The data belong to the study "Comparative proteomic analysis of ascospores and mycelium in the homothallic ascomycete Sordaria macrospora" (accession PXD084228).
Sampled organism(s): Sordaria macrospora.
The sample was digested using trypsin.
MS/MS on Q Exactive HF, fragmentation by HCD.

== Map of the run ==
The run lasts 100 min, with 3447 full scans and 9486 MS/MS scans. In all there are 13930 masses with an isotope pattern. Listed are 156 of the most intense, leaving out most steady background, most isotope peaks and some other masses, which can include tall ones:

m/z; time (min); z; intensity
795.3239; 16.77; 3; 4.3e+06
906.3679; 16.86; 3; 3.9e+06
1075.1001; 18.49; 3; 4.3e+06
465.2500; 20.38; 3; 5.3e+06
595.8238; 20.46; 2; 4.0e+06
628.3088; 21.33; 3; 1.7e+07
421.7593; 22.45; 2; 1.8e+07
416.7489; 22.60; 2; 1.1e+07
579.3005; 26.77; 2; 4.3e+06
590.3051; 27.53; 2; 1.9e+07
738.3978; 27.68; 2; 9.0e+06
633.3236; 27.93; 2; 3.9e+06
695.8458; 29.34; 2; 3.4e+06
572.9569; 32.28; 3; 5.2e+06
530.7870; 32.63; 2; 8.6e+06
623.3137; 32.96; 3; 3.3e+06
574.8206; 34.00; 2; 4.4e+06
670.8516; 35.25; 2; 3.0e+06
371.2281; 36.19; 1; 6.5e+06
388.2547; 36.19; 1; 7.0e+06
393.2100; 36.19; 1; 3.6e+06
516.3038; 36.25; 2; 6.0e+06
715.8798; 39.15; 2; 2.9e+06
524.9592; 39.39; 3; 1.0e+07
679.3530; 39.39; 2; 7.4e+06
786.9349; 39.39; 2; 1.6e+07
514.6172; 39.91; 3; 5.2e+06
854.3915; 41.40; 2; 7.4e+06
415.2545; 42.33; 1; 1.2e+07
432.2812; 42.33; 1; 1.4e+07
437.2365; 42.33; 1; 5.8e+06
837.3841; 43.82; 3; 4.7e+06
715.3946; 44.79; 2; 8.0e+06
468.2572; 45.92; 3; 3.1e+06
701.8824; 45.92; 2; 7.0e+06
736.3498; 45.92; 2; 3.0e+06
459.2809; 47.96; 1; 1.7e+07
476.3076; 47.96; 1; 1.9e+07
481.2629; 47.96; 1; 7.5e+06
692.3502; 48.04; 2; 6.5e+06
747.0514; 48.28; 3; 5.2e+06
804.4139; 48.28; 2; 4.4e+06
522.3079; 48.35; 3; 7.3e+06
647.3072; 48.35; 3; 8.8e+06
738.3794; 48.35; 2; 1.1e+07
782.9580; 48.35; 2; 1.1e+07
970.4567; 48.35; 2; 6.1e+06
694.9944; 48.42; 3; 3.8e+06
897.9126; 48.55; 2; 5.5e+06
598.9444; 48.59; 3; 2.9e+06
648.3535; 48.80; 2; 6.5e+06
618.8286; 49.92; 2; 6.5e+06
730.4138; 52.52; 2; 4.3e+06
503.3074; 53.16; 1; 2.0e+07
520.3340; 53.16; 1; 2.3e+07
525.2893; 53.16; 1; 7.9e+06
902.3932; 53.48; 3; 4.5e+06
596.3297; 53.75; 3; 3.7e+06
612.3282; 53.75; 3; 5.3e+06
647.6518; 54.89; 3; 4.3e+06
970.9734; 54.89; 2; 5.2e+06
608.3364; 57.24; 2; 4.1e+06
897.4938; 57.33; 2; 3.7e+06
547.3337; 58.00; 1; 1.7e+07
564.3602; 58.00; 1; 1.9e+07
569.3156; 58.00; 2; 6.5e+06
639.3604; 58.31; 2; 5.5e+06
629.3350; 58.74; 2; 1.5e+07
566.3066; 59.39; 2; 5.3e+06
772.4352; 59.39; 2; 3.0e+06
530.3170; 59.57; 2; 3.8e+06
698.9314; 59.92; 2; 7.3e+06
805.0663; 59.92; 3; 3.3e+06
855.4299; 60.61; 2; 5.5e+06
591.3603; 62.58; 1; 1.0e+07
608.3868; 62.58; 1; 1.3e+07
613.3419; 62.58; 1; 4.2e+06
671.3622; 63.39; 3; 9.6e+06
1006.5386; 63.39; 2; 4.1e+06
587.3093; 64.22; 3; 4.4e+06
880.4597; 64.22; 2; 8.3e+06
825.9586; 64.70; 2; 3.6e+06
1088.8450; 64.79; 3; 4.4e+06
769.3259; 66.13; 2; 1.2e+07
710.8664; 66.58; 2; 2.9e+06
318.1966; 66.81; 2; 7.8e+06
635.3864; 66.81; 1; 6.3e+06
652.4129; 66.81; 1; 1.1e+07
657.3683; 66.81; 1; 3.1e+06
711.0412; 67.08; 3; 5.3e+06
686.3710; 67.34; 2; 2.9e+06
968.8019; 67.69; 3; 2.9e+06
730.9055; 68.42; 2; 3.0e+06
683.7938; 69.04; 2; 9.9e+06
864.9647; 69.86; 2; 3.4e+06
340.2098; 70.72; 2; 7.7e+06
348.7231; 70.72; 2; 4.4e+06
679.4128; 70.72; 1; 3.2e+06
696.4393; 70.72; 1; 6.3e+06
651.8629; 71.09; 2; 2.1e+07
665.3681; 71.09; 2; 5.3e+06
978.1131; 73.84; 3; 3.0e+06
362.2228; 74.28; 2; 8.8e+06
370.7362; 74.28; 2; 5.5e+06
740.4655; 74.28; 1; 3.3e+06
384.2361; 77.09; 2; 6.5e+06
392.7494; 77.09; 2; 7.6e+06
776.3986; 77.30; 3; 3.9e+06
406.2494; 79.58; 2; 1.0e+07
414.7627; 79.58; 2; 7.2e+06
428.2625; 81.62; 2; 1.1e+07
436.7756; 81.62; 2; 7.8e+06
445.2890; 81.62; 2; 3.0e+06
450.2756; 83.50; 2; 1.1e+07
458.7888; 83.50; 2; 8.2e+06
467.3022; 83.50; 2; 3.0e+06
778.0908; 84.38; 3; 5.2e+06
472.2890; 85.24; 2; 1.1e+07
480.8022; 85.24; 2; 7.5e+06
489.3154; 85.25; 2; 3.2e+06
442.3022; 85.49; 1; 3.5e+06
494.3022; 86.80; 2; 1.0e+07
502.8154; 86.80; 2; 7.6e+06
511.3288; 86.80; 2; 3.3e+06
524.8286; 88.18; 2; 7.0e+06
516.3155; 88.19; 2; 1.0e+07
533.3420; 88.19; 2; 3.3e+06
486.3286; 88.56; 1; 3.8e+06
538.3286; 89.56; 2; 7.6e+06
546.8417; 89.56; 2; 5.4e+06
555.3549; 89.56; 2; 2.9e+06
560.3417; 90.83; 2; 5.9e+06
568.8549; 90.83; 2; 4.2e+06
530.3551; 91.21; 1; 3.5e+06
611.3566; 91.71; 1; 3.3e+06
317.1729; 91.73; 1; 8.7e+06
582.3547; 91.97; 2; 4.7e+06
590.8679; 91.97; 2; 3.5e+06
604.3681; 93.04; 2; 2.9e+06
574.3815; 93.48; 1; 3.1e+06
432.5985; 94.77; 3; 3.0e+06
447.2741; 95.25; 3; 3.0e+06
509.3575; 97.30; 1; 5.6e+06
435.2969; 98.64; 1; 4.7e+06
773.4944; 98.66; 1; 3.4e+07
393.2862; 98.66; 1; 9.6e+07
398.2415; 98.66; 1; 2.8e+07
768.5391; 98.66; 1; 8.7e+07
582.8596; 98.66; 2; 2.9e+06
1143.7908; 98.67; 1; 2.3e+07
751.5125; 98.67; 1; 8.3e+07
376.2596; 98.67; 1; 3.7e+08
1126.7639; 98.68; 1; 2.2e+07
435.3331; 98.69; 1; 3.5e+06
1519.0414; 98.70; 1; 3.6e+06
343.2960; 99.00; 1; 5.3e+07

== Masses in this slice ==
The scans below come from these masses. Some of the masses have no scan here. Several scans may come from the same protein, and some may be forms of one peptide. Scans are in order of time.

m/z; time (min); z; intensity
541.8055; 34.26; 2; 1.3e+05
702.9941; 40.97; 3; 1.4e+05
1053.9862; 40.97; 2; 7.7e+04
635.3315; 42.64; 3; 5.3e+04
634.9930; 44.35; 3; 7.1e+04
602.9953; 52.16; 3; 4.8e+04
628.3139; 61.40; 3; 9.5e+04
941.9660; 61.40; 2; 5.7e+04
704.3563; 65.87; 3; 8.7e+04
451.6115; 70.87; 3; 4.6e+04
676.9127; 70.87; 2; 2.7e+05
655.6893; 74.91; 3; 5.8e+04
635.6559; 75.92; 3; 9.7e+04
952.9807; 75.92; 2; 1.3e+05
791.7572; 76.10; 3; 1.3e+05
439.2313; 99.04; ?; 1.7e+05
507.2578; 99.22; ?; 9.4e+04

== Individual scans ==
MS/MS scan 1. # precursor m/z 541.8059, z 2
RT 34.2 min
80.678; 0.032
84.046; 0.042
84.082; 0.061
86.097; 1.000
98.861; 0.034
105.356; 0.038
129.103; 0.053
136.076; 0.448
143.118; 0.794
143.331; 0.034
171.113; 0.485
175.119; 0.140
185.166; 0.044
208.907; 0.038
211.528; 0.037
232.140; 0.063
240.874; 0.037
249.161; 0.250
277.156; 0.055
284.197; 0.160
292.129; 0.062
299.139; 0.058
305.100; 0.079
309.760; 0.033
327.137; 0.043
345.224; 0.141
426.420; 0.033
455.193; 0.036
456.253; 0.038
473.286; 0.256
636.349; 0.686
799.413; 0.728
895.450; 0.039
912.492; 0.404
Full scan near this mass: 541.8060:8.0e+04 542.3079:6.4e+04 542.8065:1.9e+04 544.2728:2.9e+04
Peptide candidates:
  AVIYYQLGR, 99%
Protein: SGT1 protein (SMACR_03192, A0A8S9A196)
Fragment assignments: y1+ at 175.119, y2+ at 232.140, y3+ at 345.224, y4+ at 473.286, y5+ at 636.349, y6+ at 799.413, y7+ at 912.492, b2+ at 171.113, b3+ at 284.197, y4-NH3+ at 456.253, a2+ at 143.118, int. IY-CO at 249.161, int. IY at 277.156, int. YQ at 292.129, int. YY-CO at 299.139, int. YY at 327.137, int. YYQ at 455.193, immonium Q-NH3 at 84.046, immonium L/I at 86.097, immonium Y at 136.076

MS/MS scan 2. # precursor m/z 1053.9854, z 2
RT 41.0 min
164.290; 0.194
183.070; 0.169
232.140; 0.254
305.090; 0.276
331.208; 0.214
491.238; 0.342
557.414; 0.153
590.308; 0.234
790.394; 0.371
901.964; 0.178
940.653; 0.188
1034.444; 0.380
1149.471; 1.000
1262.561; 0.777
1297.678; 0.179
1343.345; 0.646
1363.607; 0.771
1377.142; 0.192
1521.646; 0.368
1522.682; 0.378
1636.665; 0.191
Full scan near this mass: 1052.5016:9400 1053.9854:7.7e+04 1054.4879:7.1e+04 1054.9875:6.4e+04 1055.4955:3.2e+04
Peptide candidates:
  LGVNSDGTTIDEDAEVC(+57.02)VGR, 90%
Protein: Fumarate reductase (SMACR_07424, A0A8S8ZMB7)
Fragment assignments: y2+ at 232.140, y3+ at 331.208, y4+ at 491.238, y5+ at 590.308, y7+ at 790.394, y9+ at 1034.444, y10+ at 1149.471, y11+ at 1262.561, y12+ at 1363.607

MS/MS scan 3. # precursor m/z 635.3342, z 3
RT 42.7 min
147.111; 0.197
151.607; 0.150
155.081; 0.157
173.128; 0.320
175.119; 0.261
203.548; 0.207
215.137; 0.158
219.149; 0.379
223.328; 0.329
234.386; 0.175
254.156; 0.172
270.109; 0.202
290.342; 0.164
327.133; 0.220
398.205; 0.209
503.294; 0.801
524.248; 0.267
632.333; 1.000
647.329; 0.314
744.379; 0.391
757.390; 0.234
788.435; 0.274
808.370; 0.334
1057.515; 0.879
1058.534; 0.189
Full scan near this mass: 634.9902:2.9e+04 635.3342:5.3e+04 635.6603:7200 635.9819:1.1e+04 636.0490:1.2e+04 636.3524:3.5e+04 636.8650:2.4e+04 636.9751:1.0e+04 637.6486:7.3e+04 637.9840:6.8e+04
Peptide candidates:
  VSNTIM(+15.99)ALPGDGVEGASLR via the M+1 peak, 85%
  something else, 15%
Protein: Fumarate reductase (SMACR_07424, A0A8S8ZMB7)
Fragment assignments: y1+ at 175.119, y5+ at 503.294, y6+ at 632.333, y8+ at 788.435, y11+ at 1057.515, int. PG at 155.081, int. TI at 215.137, int. PGD at 270.109, int. PGDG at 327.133

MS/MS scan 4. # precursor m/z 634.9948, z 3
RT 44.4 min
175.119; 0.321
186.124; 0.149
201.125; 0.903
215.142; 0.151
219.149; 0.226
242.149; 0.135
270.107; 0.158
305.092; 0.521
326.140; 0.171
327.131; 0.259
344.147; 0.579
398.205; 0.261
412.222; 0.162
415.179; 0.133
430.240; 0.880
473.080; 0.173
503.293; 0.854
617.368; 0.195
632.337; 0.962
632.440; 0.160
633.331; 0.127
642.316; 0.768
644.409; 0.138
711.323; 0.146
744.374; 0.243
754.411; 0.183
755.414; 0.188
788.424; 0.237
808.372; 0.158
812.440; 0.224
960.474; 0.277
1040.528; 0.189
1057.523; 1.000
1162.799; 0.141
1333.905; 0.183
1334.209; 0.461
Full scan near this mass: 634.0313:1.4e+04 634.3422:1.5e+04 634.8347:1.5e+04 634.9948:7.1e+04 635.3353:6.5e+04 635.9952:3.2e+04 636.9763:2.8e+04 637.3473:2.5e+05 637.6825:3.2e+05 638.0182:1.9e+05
Peptide candidates:
  VSNTIM(+15.99)ALPGDGVEGASLR, 90%
Protein: Fumarate reductase (SMACR_07424, A0A8S8ZMB7)
Fragment assignments: y1+ at 175.119, y5+ at 503.293, y6+ at 632.337, y8+ at 788.424, y10+ at 960.474, y11+ at 1057.523, int. PGD at 270.107, int. PGDG at 327.131

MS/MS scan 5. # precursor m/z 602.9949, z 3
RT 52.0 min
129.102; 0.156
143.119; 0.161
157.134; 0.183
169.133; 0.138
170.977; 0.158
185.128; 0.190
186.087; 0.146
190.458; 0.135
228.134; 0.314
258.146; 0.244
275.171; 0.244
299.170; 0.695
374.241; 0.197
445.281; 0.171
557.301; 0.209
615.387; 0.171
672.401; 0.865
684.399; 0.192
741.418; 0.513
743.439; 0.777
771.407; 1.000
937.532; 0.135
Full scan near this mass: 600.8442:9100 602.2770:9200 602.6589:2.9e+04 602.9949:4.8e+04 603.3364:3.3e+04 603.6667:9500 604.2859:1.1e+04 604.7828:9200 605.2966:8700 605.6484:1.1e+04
Peptide candidates:
  IANIC(+57.02)FTGSVAGGLAVQK via the M+1 peak, 90%
Protein: aldehyde dehydrogenase (NAD(+)) (SMACR_03754, A0A8S8ZIJ7)
Fragment assignments: y2+ at 275.171, y3+ at 374.241, y4+ at 445.281, y6+ at 615.387, y7+ at 672.401, y8+ at 743.439, b2+ at 185.128, b3+ at 299.170, y1-H2O+ at 129.102, y2-NH3+ at 258.146, a2+ at 157.134, int. AN at 186.087, int. NI at 228.134

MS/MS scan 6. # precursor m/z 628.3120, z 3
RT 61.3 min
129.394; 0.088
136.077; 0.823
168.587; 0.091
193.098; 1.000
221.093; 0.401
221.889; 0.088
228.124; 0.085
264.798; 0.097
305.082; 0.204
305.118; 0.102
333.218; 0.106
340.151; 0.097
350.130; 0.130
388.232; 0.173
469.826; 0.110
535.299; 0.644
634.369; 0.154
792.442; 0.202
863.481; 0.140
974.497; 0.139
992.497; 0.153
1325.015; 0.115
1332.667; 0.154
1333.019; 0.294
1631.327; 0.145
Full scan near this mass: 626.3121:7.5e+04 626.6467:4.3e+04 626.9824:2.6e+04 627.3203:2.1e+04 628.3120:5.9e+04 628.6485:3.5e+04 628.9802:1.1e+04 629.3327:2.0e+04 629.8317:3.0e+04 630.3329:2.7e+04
Peptide candidates:
  GYELAEEVEAGTVFVNR, 99%
Protein: aldehyde dehydrogenase (NAD(+)) (SMACR_03754, A0A8S8ZIJ7)
Fragment assignments: y3+ at 388.232, y4+ at 535.299, y5+ at 634.369, y7+ at 792.442, y8+ at 863.481, y9+ at 992.497, b2+ at 221.093, b3+ at 350.130, y9-H2O+ at 974.497, y12-NH3+ at 1332.667, a2+ at 193.098, immonium Y at 136.077

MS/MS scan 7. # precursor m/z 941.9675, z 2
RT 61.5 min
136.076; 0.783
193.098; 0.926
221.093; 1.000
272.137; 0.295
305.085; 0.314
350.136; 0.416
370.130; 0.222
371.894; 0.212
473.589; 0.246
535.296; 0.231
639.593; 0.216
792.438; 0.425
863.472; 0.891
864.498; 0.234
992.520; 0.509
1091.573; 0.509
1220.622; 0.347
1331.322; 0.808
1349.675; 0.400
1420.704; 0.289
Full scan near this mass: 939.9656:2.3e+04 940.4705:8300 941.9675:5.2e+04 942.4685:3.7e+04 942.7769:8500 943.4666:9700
Same neutral mass as scan 6, at another charge and at about the same time. Shared peaks include that scan's b2+, b3+, y4+, y7+, y8+ and y9+.
Peptide candidates:
  GYELAEEVEAGTVFVNR, 99%
Protein: aldehyde dehydrogenase (NAD(+)) (SMACR_03754, A0A8S8ZIJ7)
Fragment assignments: y4+ at 535.296, y7+ at 792.438, y8+ at 863.472, y9+ at 992.520, y10+ at 1091.573, y11+ at 1220.622, y12+ at 1349.675, y13+ at 1420.704, b2+ at 221.093, b3+ at 350.136, y2-NH3+ at 272.137, a2+ at 193.098, immonium Y at 136.076

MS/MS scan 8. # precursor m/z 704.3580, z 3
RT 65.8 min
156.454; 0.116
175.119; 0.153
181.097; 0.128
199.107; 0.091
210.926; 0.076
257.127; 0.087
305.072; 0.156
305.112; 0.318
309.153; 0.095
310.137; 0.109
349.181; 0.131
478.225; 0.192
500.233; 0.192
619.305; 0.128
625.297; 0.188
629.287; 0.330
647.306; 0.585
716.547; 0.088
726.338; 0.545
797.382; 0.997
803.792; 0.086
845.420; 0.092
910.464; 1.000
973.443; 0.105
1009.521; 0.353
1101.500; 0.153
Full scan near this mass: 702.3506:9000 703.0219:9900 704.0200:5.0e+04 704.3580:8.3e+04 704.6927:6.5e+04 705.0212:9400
Peptide candidates:
  TPTEAFPTQQVLATFESSR via the M+1 peak, 99%
Protein: Mitochondrial ribosomal protein MRP51 (SMACR_07373, A0A8S8ZP16)
Fragment assignments: y1+ at 175.119, y3+ at 349.181, y4+ at 478.225, y5+ at 625.297, y6+ at 726.338, y7+ at 797.382, y8+ at 910.464, y9+ at 1009.521, b2+ at 199.107, b5+ at 500.233, b6+ at 647.306, b8+ at 845.420, b9+ at 973.443, b10+ at 1101.500, b2-H2O+ at 181.097, b6-H2O+ at 629.287, a6+ at 619.305

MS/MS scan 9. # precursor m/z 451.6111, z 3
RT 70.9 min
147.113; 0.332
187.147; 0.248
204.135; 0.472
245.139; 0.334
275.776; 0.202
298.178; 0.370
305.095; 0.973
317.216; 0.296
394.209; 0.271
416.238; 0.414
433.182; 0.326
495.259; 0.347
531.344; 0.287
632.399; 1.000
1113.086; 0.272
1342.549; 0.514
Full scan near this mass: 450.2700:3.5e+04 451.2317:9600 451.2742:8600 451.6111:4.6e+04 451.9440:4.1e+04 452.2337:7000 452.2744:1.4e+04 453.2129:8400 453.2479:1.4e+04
Peptide candidates:
  TPPGAAIITTLLGK, 90%
Protein: Fumarate reductase (SMACR_07424, A0A8S8ZMB7)
Fragment assignments: y1+ at 147.113, y2+ at 204.135, y3+ at 317.216, y5+ at 531.344, y6+ at 632.399, b6+ at 495.259, int. PPGAA at 394.209

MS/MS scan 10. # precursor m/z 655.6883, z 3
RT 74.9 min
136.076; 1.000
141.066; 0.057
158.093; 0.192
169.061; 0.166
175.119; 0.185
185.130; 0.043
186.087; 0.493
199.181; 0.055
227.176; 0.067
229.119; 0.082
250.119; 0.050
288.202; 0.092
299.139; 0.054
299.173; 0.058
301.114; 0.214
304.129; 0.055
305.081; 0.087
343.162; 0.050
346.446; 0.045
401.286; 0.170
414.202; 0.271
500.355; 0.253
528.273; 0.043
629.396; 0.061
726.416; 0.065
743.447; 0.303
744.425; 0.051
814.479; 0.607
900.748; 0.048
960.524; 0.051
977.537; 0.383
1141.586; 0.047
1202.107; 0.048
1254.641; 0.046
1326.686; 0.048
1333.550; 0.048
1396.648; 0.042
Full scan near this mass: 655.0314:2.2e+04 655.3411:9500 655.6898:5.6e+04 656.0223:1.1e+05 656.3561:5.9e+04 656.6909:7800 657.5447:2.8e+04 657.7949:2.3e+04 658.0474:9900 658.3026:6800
Peptide candidates:
  NADLILANYYANEVLLR, 99%
Protein: Curved DNA-binding protein (SMACR_01860, A0A8S8ZYR5)
Fragment assignments: y1+ at 175.119, y2+ at 288.202, y3+ at 401.286, y4+ at 500.355, y5+ at 629.396, y6+ at 743.447, y7+ at 814.479, y8+ at 977.537, y10+ at 1254.641, b2+ at 186.087, b3+ at 301.114, b4+ at 414.202, y6-NH3+ at 726.416, y8-NH3+ at 960.524, b2-NH3+ at 169.061, a2+ at 158.093, int. LA at 185.130, int. LI-CO at 199.181, int. LI at 227.176, int. DL at 229.119, int. LAN at 299.173, int. NEV at 343.162, immonium Y at 136.076

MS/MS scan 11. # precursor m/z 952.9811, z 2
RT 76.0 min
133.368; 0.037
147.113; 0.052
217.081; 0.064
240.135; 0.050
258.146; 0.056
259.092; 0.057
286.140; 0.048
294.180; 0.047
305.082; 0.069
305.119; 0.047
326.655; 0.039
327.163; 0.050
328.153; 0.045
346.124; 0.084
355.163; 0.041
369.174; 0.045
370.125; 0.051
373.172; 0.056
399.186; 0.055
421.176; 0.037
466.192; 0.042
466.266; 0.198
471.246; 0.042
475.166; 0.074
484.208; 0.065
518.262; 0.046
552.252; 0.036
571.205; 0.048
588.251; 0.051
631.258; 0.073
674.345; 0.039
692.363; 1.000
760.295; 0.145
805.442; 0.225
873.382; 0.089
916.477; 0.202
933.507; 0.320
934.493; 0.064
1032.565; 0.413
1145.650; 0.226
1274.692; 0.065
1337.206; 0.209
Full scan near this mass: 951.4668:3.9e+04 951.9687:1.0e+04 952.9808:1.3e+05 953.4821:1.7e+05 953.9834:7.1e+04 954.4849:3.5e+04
Peptide candidates:
  N(+0.98)GISEEELVQLPETAFK, 98%
Protein: aldehyde dehydrogenase (NAD(+)) (SMACR_03754, A0A8S8ZIJ7)
Fragment assignments: y1+ at 147.113, y2+ at 294.180, y4+ at 466.266, y6+ at 692.363, y7+ at 805.442, y8+ at 933.507, y9+ at 1032.565, y10+ at 1145.650, y11+ at 1274.692, b3+ at 286.140, b4+ at 373.172, b6+ at 631.258, b7+ at 760.295, b8+ at 873.382, y6-H2O+ at 674.345, y8-NH3+ at 916.477, b4-H2O+ at 355.163, b5-H2O+ at 484.208, a3+ at 258.146, int. SE at 217.081, int. EE at 259.092, int. SEE at 346.124, int. PETA at 399.186, int. EELV at 471.246, int. SEEE at 475.166

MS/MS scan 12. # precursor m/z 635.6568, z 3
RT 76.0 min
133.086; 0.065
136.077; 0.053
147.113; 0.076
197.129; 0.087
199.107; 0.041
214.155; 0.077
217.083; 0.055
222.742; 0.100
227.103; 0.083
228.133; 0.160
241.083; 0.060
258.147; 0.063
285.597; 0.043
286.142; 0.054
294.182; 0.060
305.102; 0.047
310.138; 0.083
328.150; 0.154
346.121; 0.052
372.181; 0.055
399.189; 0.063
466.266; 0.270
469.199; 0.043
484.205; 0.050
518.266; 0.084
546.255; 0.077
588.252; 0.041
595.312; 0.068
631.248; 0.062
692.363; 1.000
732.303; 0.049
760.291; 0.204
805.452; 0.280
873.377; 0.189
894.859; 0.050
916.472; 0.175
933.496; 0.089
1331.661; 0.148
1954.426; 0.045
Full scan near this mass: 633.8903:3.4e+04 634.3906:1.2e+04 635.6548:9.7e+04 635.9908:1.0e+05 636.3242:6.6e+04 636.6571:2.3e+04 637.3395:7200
Same neutral mass as scan 11, in a different charge state and at about the same time. Recurring here: scan 11's b7+, b8+, y1+, y2+, y4+, y6+, y7+ and y8+.
Peptide candidates:
  N(+0.98)GISEEELVQLPETAFK, 95%
Protein: aldehyde dehydrogenase (NAD(+)) (SMACR_03754, A0A8S8ZIJ7)
Fragment assignments: y1+ at 147.113, y2+ at 294.182, y4+ at 466.266, y5+ at 595.312, y6+ at 692.363, y7+ at 805.452, y8+ at 933.496, b3+ at 286.142, b6+ at 631.248, b7+ at 760.291, b8+ at 873.377, y8-NH3+ at 916.472, b5-H2O+ at 484.205, a3+ at 258.147, a7+ at 732.303, int. PE-CO at 199.107, int. SE at 217.083, int. PE at 227.103, int. VQ at 228.133, int. PET-H2O at 310.138, int. PET at 328.150, int. PETA at 399.189, int. PETAF at 546.255

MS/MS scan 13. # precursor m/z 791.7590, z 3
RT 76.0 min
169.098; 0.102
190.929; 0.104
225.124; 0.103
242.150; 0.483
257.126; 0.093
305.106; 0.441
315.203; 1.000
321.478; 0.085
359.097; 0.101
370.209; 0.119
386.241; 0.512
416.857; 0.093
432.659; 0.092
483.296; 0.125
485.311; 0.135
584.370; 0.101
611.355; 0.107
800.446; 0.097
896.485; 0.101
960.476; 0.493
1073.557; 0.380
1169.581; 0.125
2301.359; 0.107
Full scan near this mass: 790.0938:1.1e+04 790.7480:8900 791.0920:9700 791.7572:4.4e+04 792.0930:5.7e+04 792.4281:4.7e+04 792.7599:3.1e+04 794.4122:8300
Peptide candidates:
  IQLGAQIDGFGSIIC(+57.02)DTVVAPAK, 99%
Protein: Curved DNA-binding protein (SMACR_01860, A0A8S8ZYR5)
Fragment assignments: y3+ at 315.203, y4+ at 386.241, y5+ at 485.311, y6+ at 584.370, y8+ at 800.446, y9+ at 960.476, y10+ at 1073.557, b2+ at 242.150, b5+ at 483.296, b6+ at 611.355, b9+ at 896.485, b2-NH3+ at 225.124, b12-H2O+ at 1169.581, int. AP at 169.098, int. GAQ at 257.126, int. QLGA at 370.209

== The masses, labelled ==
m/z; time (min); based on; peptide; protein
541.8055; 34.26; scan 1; AVIYYQLGR; SGT1 protein (A0A8S9A196)
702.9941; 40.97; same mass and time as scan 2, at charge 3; LGVNSDGTTIDEDAEVC(+57.02)VGR; Fumarate reductase (A0A8S8ZMB7)
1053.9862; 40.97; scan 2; LGVNSDGTTIDEDAEVC(+57.02)VGR; Fumarate reductase (A0A8S8ZMB7)
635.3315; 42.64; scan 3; VSNTIM(+15.99)ALPGDGVEGASLR via the M+1 peak; Fumarate reductase (A0A8S8ZMB7)
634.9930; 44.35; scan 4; VSNTIM(+15.99)ALPGDGVEGASLR; Fumarate reductase (A0A8S8ZMB7)
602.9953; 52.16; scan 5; IANIC(+57.02)FTGSVAGGLAVQK via the M+1 peak; aldehyde dehydrogenase (NAD(+)) (A0A8S8ZIJ7)
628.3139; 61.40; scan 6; GYELAEEVEAGTVFVNR; aldehyde dehydrogenase (NAD(+)) (A0A8S8ZIJ7)
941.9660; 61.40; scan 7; GYELAEEVEAGTVFVNR; aldehyde dehydrogenase (NAD(+)) (A0A8S8ZIJ7)
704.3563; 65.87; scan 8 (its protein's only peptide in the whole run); TPTEAFPTQQVLATFESSR via the M+1 peak; Mitochondrial ribosomal protein MRP51 (A0A8S8ZP16) (rests on one peptide)
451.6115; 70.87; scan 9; TPPGAAIITTLLGK; Fumarate reductase (A0A8S8ZMB7)
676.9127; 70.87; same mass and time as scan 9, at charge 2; TPPGAAIITTLLGK; Fumarate reductase (A0A8S8ZMB7)
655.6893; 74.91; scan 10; NADLILANYYANEVLLR; Curved DNA-binding protein (A0A8S8ZYR5)
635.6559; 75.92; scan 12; N(+0.98)GISEEELVQLPETAFK; aldehyde dehydrogenase (NAD(+)) (A0A8S8ZIJ7)
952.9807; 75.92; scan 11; N(+0.98)GISEEELVQLPETAFK; aldehyde dehydrogenase (NAD(+)) (A0A8S8ZIJ7)
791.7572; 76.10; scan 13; IQLGAQIDGFGSIIC(+57.02)DTVVAPAK; Curved DNA-binding protein (A0A8S8ZYR5)
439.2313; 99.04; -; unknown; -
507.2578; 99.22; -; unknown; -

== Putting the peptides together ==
- Scans 2, 3, 4 and 9: 3 peptides of Fumarate reductase (SMACR_07424, A0A8S8ZMB7). These scans cover residues 197-210, 381-399 and 469-488 of its 567 residues.
- Scans 5, 6, 7, 11 and 12: 3 peptides of aldehyde dehydrogenase (NAD(+)) (SMACR_03754, A0A8S8ZIJ7). These scans cover residues 21-37, 204-221 and 408-424 of its 467 residues.
- Scans 10 and 13: 2 peptides of Curved DNA-binding protein (SMACR_01860, A0A8S8ZYR5). These scans cover residues 112-134 and 145-161 of its 410 residues.